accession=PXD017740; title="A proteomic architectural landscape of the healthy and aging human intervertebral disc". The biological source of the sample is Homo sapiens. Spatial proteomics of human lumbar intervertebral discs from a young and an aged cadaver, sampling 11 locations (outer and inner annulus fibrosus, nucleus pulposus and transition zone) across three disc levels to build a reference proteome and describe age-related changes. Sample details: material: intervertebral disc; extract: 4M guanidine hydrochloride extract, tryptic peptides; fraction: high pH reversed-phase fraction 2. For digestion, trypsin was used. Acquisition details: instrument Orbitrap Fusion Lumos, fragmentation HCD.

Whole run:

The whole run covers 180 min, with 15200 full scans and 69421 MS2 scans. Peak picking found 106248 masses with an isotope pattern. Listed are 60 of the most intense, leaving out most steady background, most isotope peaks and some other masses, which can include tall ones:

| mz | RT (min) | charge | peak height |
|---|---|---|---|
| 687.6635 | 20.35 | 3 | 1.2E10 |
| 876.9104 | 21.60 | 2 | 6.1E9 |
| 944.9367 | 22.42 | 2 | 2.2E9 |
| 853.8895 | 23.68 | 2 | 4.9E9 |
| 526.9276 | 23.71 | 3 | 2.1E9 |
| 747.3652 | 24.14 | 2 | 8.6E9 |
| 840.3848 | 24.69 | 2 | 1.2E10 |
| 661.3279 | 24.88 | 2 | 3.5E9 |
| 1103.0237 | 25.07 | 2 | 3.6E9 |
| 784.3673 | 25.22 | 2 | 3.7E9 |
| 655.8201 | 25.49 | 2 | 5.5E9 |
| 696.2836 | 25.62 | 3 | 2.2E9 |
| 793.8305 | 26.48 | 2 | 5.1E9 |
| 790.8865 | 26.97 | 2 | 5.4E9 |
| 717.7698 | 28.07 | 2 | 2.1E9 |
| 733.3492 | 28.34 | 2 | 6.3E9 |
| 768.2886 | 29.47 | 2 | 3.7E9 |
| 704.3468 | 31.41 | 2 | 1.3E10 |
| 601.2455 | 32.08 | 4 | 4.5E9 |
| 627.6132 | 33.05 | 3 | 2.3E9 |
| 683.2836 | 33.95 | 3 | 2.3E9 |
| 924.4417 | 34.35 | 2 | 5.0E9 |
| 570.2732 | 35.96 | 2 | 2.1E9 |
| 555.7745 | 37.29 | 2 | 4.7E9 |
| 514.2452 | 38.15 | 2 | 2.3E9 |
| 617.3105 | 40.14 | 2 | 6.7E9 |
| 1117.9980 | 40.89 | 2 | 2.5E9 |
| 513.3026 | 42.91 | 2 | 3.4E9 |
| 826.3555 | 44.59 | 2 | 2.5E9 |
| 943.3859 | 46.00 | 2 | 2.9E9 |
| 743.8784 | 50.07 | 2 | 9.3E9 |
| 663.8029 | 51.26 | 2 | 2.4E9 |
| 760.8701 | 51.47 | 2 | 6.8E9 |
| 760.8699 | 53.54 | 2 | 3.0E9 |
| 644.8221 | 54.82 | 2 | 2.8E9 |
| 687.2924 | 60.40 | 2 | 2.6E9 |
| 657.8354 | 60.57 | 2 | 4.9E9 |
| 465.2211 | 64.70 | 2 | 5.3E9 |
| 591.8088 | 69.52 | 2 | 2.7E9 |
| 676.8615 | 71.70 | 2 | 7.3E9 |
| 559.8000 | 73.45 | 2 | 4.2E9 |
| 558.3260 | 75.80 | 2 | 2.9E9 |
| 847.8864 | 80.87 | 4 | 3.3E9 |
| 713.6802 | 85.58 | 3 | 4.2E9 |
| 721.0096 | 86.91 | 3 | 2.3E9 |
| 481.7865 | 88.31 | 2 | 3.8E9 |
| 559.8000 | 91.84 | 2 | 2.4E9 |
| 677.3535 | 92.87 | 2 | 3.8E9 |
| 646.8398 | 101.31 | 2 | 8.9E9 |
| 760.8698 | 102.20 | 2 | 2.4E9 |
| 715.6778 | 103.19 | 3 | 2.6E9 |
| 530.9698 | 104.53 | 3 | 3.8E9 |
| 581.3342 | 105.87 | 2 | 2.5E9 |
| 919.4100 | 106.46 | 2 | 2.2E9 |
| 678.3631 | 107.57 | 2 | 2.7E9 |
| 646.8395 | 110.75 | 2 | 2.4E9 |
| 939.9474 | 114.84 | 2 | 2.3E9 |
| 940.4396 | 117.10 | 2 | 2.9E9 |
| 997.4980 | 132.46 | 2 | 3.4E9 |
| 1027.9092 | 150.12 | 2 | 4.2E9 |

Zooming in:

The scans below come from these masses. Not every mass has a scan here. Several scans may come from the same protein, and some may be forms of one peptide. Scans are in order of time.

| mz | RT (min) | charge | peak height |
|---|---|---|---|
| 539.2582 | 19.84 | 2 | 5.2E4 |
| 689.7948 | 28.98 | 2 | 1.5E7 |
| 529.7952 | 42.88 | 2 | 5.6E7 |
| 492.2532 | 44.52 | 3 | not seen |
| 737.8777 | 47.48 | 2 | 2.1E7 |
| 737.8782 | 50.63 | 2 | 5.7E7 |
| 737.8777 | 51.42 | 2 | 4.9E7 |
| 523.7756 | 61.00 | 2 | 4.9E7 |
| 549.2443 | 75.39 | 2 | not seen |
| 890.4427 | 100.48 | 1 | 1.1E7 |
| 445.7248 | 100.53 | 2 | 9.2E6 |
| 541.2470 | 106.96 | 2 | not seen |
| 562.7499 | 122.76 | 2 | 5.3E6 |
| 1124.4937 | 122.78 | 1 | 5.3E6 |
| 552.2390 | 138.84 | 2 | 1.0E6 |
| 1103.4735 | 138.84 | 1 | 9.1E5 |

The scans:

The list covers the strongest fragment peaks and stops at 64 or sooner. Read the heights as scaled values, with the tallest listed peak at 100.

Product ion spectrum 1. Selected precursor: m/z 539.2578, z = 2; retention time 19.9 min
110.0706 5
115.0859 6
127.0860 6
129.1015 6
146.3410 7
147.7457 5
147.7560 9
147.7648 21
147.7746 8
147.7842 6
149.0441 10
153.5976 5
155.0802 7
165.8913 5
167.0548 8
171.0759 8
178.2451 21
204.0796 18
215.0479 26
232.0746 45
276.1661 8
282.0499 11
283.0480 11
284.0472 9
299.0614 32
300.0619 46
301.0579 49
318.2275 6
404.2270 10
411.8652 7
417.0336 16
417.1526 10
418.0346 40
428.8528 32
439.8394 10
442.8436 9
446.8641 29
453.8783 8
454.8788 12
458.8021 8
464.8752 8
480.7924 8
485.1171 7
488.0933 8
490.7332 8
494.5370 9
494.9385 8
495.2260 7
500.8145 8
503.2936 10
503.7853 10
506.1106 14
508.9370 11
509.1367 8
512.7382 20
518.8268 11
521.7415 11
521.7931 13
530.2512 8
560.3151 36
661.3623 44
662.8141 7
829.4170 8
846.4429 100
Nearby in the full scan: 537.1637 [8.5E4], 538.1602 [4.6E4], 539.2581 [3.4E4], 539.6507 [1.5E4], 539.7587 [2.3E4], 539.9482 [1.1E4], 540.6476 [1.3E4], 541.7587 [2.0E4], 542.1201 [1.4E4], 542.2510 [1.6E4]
Candidate: AC(cam)GQTGVQTR
Estimated confidence: almost certain
Alternative assignments: none found
Protein: Cartilage intermediate layer protein 1 (CILP, O75339)
Peaks accounted for:
y2: 276.1661
y3: 404.2270
y4: 503.2936
y5: 560.3151
y6: 661.3623
y8: 846.4429
b2: 232.0746
b4: 417.1526
y8-NH3: 829.4170
y9-NH3^2: 495.2260
a2: 204.0796
p-H2O^2: 530.2512

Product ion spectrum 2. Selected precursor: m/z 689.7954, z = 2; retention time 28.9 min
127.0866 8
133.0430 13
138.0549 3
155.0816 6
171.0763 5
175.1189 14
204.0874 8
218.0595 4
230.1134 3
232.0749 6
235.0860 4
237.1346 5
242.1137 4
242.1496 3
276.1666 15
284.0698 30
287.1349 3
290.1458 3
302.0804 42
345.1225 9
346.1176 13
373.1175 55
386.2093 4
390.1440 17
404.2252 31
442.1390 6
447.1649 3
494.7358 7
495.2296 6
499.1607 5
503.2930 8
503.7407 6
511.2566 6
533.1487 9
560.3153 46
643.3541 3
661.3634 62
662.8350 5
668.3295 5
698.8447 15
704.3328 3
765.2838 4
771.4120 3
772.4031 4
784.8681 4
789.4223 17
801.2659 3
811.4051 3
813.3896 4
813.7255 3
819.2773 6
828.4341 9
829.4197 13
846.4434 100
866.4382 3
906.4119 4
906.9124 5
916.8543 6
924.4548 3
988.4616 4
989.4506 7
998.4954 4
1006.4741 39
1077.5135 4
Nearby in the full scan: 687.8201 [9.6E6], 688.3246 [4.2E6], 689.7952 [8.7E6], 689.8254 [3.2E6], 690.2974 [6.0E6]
Compared with scan 1, this peptide measures about 301.08 Da heavier. The peaks in common include that scan's y2, y3, y4, y5, y6 and y8. Shifted by that mass: scan 1's b2 to 533.1487 (b5 here).
Candidate: C(pyrocam)SAAC(cam)GQTGVQTR
Estimated confidence: more likely than not
Alternative assignments: none found
Protein: Cartilage intermediate layer protein 1 (CILP, O75339), if the peptide is right
Peaks accounted for:
y1: 175.1189
y2: 276.1666
y3: 404.2252
y4: 503.2930
y5: 560.3153
y6: 661.3634
y7: 789.4223
y8: 846.4434
y9: 1006.4741
y9^2: 503.7407
y10: 1077.5135
b3: 302.0804
b4: 373.1175
b5: 533.1487
b8: 819.2773
y6-H2O: 643.3541
y7-H2O: 771.4120
y8-H2O: 828.4341
y8-NH3: 829.4197
y9-H2O: 988.4616
y9-NH3: 989.4506
y9-H2O^2: 494.7358
y9-NH3^2: 495.2296
b3-H2O: 284.0698
b8-H2O: 801.2659
a4: 345.1225
internal-C(cam)G: 218.0595
internal-QT: 230.1134
internal-AC(cam): 232.0749
internal-GQT: 287.1349
internal-C(cam)GQ: 346.1176
internal-SAAC(cam): 390.1440
internal-C(cam)GQT: 447.1649
imm(C(cam)): 133.0430

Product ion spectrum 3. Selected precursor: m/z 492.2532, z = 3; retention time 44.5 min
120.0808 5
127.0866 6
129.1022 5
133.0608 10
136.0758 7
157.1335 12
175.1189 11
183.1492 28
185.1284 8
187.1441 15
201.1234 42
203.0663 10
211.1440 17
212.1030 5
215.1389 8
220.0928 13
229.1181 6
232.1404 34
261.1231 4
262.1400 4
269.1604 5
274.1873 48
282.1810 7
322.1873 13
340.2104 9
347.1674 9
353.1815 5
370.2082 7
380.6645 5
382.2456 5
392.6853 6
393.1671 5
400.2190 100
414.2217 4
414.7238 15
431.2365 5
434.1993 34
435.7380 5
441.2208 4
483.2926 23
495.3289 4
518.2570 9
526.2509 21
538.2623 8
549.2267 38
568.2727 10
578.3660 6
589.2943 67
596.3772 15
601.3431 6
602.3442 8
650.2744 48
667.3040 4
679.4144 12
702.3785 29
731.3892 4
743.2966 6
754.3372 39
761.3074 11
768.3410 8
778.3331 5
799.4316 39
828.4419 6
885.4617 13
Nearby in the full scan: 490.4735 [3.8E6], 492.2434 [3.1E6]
Candidate: (carb)-TPKLLTQTDSDGR
Estimated confidence: about even
Alternative assignments: TPK(carb)LLTQTDSDGR - less likely
Protein: Cartilage intermediate layer protein 1 (CILP, O75339)
Peaks accounted for, taking the likeliest candidate:
y1: 175.1189
y2: 232.1404
y3: 347.1674
y4: 434.1993
y5: 549.2267
y6: 650.2744
y7: 778.3331
b3: 370.2082
b4: 483.2926
b5: 596.3772
y7-NH3: 761.3074
y7-H2O^2: 380.6645
b3-NH3: 353.1815
b5-H2O: 578.3660
b6-H2O: 679.4144
b6-H2O^2: 340.2104

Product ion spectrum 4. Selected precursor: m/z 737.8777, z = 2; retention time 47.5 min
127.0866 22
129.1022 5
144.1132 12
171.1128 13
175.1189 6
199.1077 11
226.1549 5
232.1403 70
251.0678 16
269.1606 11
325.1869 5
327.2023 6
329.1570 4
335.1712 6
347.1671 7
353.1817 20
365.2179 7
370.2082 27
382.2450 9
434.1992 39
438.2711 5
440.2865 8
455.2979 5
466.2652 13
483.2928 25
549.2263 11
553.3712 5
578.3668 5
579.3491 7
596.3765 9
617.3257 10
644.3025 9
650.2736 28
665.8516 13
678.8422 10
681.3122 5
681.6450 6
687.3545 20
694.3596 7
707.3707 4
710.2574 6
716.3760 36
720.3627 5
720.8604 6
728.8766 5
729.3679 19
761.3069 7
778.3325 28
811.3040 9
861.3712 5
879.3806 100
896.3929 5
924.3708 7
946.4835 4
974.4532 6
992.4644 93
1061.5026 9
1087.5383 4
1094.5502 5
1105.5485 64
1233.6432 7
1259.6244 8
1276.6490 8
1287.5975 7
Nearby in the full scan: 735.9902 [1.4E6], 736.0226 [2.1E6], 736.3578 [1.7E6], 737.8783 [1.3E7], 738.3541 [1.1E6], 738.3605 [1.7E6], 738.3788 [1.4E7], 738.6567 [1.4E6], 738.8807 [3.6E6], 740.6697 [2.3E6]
Candidate: TPK(carb)LLTQTDSDGR
Estimated confidence: about even
Alternative assignments: (carb)-TPKLLTQTDSDGR - about even
Protein: Cartilage intermediate layer protein 1 (CILP, O75339)
Peaks accounted for, taking the likeliest candidate:
y1: 175.1189
y2: 232.1403
y3: 347.1671
y4: 434.1992
y5: 549.2263
y6: 650.2736
y7: 778.3325
y8: 879.3806
y9: 992.4644
y10: 1105.5485
y11: 1276.6490
y12^2: 687.3545
b2: 199.1077
b3: 370.2082
b4: 483.2928
b5: 596.3765
y3-H2O: 329.1570
y7-NH3: 761.3069
y8-H2O: 861.3712
y9-H2O: 974.4532
y10-H2O: 1087.5383
y11-NH3: 1259.6244
y12-NH3^2: 678.8422
b3-NH3: 353.1817
b4-NH3: 466.2652
b5-H2O: 578.3668
b5-NH3: 579.3491
a2: 171.1128
a4: 455.2979
p-H2O^2: 728.8766
p-NH3^2: 729.3679
internal-PK(carb): 269.1606
internal-PK(carb)L: 382.2450

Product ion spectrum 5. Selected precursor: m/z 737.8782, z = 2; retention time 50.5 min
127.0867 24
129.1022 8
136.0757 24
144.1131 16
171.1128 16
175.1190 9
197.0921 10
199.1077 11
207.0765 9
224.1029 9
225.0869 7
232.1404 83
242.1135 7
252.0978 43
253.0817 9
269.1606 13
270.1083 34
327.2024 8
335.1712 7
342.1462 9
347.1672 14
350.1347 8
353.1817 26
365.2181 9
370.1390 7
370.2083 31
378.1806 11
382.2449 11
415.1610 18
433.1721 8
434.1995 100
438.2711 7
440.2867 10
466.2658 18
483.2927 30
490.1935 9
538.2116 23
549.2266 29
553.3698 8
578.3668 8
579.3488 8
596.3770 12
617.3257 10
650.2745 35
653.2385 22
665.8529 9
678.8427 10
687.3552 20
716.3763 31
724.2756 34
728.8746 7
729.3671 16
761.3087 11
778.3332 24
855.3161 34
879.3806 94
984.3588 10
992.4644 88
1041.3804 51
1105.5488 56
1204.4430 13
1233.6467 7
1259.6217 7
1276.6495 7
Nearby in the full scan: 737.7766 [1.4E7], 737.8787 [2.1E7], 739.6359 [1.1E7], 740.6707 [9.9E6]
Candidate: (carb)-TPKLLTQTDSDGR
Estimated confidence: more likely than not
Alternative assignments: TPK(carb)LLTQTDSDGR - less likely
Protein: Cartilage intermediate layer protein 1 (CILP, O75339)
Peaks accounted for, taking the likeliest candidate:
y1: 175.1190
y2: 232.1404
y3: 347.1672
y4: 434.1995
y5: 549.2266
y6: 650.2745
y7: 778.3332
y8: 879.3806
y9: 992.4644
y10: 1105.5488
y11: 1233.6467
y11^2: 617.3257
y12^2: 665.8529
b2: 242.1135
b3: 370.2083
b4: 483.2927
b5: 596.3770
y7-NH3: 761.3087
b2-H2O: 224.1029
b3-NH3: 353.1817
b4-NH3: 466.2658
b5-H2O: 578.3668
b5-NH3: 579.3488
p-H2O^2: 728.8746
p-NH3^2: 729.3671
internal-PKLLT: 553.3698

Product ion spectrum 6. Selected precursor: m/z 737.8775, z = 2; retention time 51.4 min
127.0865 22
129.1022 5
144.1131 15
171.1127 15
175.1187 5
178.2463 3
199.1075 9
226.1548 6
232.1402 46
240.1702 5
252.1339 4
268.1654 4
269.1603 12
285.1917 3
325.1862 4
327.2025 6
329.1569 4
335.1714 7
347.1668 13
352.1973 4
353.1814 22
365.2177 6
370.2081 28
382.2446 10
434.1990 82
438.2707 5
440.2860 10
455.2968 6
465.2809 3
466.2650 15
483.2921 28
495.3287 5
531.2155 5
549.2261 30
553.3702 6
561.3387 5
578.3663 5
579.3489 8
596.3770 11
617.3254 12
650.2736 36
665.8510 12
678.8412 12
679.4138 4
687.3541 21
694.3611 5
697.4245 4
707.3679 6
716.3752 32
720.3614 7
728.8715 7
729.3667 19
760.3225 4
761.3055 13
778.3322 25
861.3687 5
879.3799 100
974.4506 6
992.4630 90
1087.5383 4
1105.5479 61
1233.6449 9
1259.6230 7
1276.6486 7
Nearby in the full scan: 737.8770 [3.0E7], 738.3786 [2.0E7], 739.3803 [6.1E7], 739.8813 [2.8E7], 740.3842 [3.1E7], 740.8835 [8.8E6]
Candidate: TPK(carb)LLTQTDSDGR
Estimated confidence: more likely than not
Alternative assignments: (carb)-TPKLLTQTDSDGR - less likely
Protein: Cartilage intermediate layer protein 1 (CILP, O75339)
Peaks accounted for, taking the likeliest candidate:
y1: 175.1187
y2: 232.1402
y3: 347.1668
y4: 434.1990
y5: 549.2261
y6: 650.2736
y7: 778.3322
y8: 879.3799
y9: 992.4630
y10: 1105.5479
y11: 1276.6486
y12^2: 687.3541
b2: 199.1075
b3: 370.2081
b4: 483.2921
b5: 596.3770
b6: 697.4245
y3-H2O: 329.1569
y5-H2O: 531.2155
y7-H2O: 760.3225
y7-NH3: 761.3055
y8-H2O: 861.3687
y9-H2O: 974.4506
y10-H2O: 1087.5383
y11-NH3: 1259.6230
y12-NH3^2: 678.8412
b3-H2O: 352.1973
b3-NH3: 353.1814
b4-H2O: 465.2809
b4-NH3: 466.2650
b5-H2O: 578.3663
b5-NH3: 579.3489
b6-H2O: 679.4138
a2: 171.1127
a4: 455.2968
p-H2O^2: 728.8715
p-NH3^2: 729.3667
internal-PK(carb): 269.1603
internal-K(carb)L: 285.1917
internal-PK(carb)L: 382.2446
internal-PK(carb)LL: 495.3287

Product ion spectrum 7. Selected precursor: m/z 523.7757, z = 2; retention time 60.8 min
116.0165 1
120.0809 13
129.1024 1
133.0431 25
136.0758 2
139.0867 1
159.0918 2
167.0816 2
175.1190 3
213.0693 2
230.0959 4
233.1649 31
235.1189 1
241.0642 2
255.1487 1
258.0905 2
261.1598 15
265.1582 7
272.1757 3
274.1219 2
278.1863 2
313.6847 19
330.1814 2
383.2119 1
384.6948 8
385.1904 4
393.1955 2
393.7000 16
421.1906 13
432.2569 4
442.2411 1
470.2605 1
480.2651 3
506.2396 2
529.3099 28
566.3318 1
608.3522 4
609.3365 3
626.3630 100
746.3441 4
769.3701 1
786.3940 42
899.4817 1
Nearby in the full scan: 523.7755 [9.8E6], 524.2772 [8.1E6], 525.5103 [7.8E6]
Candidate: FLC(cam)PPGSLR
Estimated confidence: almost certain
Alternative assignments: none found
Protein: Cartilage intermediate layer protein 1 (CILP, O75339)
Peaks accounted for:
y1: 175.1190
y4: 432.2569
y5: 529.3099
y5^2: 265.1582
y6: 626.3630
y6^2: 313.6847
y7: 786.3940
y7^2: 393.7000
y8: 899.4817
b2: 261.1598
b3: 421.1906
y6-H2O: 608.3522
y6-NH3: 609.3365
y7-NH3: 769.3701
y7-H2O^2: 384.6948
y7-NH3^2: 385.1904
a2: 233.1649
a3: 393.1955
internal-C(cam)P-CO: 230.0959
internal-C(cam)P: 258.0905
internal-LC(cam): 274.1219
imm(F): 120.0809
imm(C(cam)): 133.0431

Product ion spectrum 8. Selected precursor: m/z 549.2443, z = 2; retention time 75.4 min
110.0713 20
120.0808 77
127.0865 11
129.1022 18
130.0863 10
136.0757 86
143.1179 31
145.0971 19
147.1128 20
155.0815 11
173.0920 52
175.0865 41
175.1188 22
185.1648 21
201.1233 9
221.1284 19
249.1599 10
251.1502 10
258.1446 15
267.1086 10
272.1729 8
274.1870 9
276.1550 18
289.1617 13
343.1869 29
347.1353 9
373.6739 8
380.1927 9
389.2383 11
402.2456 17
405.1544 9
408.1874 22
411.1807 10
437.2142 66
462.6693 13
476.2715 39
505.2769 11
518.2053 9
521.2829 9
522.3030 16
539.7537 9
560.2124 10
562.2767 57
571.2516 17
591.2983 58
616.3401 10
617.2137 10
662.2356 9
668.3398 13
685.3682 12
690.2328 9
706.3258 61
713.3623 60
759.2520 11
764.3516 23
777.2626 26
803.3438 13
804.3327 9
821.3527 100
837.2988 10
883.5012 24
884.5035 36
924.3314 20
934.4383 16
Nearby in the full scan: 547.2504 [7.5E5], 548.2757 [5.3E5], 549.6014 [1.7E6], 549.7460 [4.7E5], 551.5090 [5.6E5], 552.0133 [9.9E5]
Candidate: EGFW(ox)C(cam)LNR
Estimated confidence: about even
Alternative assignments: none found
Protein: Cartilage intermediate layer protein 1 (CILP, O75339), if the peptide is right
Peaks accounted for:
y1: 175.1188
y2: 289.1617
y3: 402.2456
y4: 562.2767
y5: 764.3516
b4-H2O: 518.2053
imm(F): 120.0808

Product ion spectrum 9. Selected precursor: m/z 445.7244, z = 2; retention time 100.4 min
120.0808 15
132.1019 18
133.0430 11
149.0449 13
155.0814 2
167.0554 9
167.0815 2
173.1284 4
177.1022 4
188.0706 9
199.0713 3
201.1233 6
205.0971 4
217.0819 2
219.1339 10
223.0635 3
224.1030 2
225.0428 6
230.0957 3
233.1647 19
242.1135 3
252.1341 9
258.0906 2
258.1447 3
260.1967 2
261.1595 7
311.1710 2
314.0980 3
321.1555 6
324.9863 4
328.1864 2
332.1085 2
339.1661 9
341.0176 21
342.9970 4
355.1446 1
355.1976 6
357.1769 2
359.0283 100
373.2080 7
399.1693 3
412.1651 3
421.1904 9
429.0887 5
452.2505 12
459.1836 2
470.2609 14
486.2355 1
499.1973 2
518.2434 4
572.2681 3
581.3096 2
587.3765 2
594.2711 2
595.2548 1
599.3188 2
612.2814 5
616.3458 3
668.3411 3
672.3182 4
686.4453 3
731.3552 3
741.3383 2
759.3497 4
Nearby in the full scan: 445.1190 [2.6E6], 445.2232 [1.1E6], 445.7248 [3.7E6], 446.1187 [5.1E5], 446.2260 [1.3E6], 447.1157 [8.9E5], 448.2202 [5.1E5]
Compared with scan 7, this peptide measures about 156.10 Da lighter. The peaks in common include that scan's b2 and b3. Shifted by that mass: scan 7's y5 to 373.2080 (y4 here), y6 to 470.2609 (y5 here).
Candidate: FLC(cam)PPGSL
Estimated confidence: almost certain
Alternative assignments: none found
Protein: Cartilage intermediate layer protein 1 (CILP, O75339)
Peaks accounted for:
y1: 132.1019
y2: 219.1339
y4: 373.2080
y5: 470.2609
b2: 261.1595
b3: 421.1904
b4: 518.2434
b6: 672.3182
b7: 759.3497
y2-H2O: 201.1233
y3-H2O: 258.1447
y4-H2O: 355.1976
y5-H2O: 452.2505
y6-H2O: 612.2814
b7-H2O: 741.3383
a2: 233.1647
a7: 731.3552
internal-PGS-H2O: 224.1030
internal-PGS: 242.1135
internal-PPG: 252.1341
internal-PPGS: 339.1661
internal-C(cam)PP: 355.1446
internal-C(cam)PPG: 412.1651
imm(F): 120.0808
imm(C(cam)): 133.0430

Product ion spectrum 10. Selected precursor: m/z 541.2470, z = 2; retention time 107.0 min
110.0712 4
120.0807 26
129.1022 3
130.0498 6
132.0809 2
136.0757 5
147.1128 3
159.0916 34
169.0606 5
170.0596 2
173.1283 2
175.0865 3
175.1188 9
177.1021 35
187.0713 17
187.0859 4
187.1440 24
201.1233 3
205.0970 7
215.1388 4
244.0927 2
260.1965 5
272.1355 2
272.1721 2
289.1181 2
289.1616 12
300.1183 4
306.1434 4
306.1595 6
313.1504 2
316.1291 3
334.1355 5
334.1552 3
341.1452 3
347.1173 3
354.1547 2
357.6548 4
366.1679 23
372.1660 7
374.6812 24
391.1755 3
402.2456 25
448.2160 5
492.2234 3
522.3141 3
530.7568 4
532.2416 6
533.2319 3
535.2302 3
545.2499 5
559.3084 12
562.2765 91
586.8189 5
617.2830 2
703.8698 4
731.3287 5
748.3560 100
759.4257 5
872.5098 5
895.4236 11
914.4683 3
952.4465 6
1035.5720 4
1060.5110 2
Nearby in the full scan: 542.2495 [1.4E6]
Candidate: EGFWC(cam)LNR
Estimated confidence: almost certain
Alternative assignments: none found
Protein: Cartilage intermediate layer protein 1 (CILP, O75339)
Peaks accounted for:
y1: 175.1188
y2: 289.1616
y3: 402.2456
y4: 562.2765
y5: 748.3560
y5^2: 374.6812
y6: 895.4236
y6^2: 448.2160
y7: 952.4465
b2: 187.0713
b3: 334.1355
y2-NH3: 272.1355
y4-NH3: 545.2499
y5-NH3: 731.3287
y5-NH3^2: 366.1679
b2-H2O: 169.0606
b3-H2O: 316.1291
a3: 306.1434
p-H2O^2: 532.2416
internal-GF-CO: 177.1021
internal-GF: 205.0970
internal-FW-CO: 306.1595
internal-FW: 334.1552
internal-WC(cam): 347.1173
internal-GFW: 391.1755
imm(F): 120.0807
imm(W): 159.0916

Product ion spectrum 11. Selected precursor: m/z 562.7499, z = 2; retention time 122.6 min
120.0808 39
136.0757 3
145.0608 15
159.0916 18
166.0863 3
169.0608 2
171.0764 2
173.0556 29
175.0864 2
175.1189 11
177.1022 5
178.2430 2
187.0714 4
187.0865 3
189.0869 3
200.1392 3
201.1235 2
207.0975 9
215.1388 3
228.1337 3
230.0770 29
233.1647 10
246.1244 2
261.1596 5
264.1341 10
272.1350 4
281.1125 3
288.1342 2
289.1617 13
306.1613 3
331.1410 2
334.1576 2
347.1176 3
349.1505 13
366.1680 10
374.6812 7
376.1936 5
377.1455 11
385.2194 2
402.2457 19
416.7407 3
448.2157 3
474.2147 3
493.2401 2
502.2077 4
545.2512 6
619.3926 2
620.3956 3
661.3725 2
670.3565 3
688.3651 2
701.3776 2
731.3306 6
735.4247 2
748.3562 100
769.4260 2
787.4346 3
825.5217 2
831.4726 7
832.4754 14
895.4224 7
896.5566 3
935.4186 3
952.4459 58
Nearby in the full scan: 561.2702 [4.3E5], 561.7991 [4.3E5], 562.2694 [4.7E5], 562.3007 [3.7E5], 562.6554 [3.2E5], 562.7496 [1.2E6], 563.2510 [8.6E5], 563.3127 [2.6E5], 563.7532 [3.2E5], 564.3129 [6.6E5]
Relative to scan 10, the neutral mass is about 43.01 Da heavier. Shared peaks include that scan's y1, y2, y3, y5, y5^2, y6, y6^2 and y7. Moved by the same mass: scan 10's b2 to 230.0770, b3 to 377.1455.
Candidate: (carb)-EGFWC(cam)LNR
Estimated confidence: highly likely
Alternative assignments: none found
Protein: Cartilage intermediate layer protein 1 (CILP, O75339)
Peaks accounted for:
y1: 175.1189
y2: 289.1617
y3: 402.2457
y5: 748.3562
y5^2: 374.6812
y6: 895.4224
y6^2: 448.2157
y7: 952.4459
b1: 173.0556
b2: 230.0770
b3: 377.1455
y2-NH3: 272.1350
y3-NH3: 385.2194
y4-NH3: 545.2512
y5-NH3: 731.3306
y5-NH3^2: 366.1680
y7-NH3: 935.4186
a1: 145.0608
a3: 349.1505
internal-LN-CO: 200.1392
internal-LN: 228.1337
internal-FW-CO: 306.1613
internal-FW: 334.1576
internal-WC(cam): 347.1176
imm(F): 120.0808
imm(W): 159.0916

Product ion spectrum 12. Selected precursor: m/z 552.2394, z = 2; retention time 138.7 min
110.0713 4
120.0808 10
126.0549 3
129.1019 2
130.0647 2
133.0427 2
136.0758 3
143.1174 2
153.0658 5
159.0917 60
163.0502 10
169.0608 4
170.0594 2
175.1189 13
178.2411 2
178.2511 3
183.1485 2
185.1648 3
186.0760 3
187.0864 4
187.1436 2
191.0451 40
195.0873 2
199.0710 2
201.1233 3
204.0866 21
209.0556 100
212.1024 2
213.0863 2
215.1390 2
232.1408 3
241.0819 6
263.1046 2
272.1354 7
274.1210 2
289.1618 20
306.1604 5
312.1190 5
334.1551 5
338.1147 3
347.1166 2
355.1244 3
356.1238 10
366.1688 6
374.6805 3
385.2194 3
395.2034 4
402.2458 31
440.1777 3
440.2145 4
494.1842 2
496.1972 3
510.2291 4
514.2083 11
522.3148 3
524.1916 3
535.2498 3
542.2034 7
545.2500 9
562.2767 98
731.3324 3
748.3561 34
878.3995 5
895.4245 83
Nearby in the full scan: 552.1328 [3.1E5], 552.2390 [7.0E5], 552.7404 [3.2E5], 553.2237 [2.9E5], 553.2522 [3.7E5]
Against scan 10, the neutral mass is about 21.98 Da heavier. The peaks in common include that scan's y1, y2, y3, y4, y5, y5^2 and y6. Moved by the same mass: scan 10's b2 to 209.0556, b3 to 356.1238.
Candidate: EGFWC(cam)LNR + a sodium ion in place of a proton (+21.982 Da) (site open)
Estimated confidence: highly likely
Alternative assignments: none found
Protein: Cartilage intermediate layer protein 1 (CILP, O75339)
Peaks accounted for:
y1: 175.1189
y2: 289.1618
y3: 402.2458
y4: 562.2767
y5: 748.3561
y5^2: 374.6805
y6: 895.4245
b2: 209.0556
b3: 356.1238
b4: 542.2034
y2-NH3: 272.1354
y3-NH3: 385.2194
y4-NH3: 545.2500
y5-NH3: 731.3324
y5-NH3^2: 366.1688
y6-NH3: 878.3995
b2-H2O: 191.0451
b3-H2O: 338.1147
b4-H2O: 524.1916
a4: 514.2083
internal-C(cam)L: 274.1210
internal-FW-CO: 306.1604
internal-FW: 334.1551
internal-WC(cam): 347.1166
internal-FWC(cam): 494.1842
imm(F): 120.0808
imm(C(cam)): 133.0427
imm(W): 159.0917

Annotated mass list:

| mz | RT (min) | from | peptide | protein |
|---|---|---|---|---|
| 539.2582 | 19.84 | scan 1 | AC(cam)GQTGVQTR | CILP |
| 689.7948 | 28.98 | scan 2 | C(pyrocam)SAAC(cam)GQTGVQTR (uncertain) | CILP, if the peptide is right |
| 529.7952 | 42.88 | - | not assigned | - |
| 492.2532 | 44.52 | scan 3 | (carb)-TPKLLTQTDSDGR (site uncertain) | CILP |
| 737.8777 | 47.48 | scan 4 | TPK(carb)LLTQTDSDGR (site uncertain) | CILP |
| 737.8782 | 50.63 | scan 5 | (carb)-TPKLLTQTDSDGR (site uncertain) | CILP |
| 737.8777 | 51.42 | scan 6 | TPK(carb)LLTQTDSDGR (site uncertain) | CILP |
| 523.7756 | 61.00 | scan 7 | FLC(cam)PPGSLR | CILP |
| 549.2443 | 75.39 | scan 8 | EGFW(ox)C(cam)LNR (only a guess) | CILP, if the peptide is right |
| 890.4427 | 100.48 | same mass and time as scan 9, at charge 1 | FLC(cam)PPGSL | CILP |
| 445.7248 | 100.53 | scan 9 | FLC(cam)PPGSL | CILP |
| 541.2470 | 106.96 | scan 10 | EGFWC(cam)LNR | CILP |
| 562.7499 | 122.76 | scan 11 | (carb)-EGFWC(cam)LNR | CILP |
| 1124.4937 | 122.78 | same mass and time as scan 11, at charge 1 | (carb)-EGFWC(cam)LNR | CILP |
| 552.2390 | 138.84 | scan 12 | EGFWC(cam)LNR with a sodium ion in place of a proton (+21.982 Da); the site is not settled | CILP |
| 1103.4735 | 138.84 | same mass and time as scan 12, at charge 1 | EGFWC(cam)LNR + a sodium ion in place of a proton (+21.982 Da) (site open) | CILP |

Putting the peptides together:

- Scans 1, 3, 4, 5, 6, 7, 9, 10, 11 and 12: 5 peptides of Cartilage intermediate layer protein 1 (CILP, O75339). These scans cover residues 115-122, 137-145, 164-173 and 249-261 of its 1184 residues. Scans 2 and 8 may belong here too.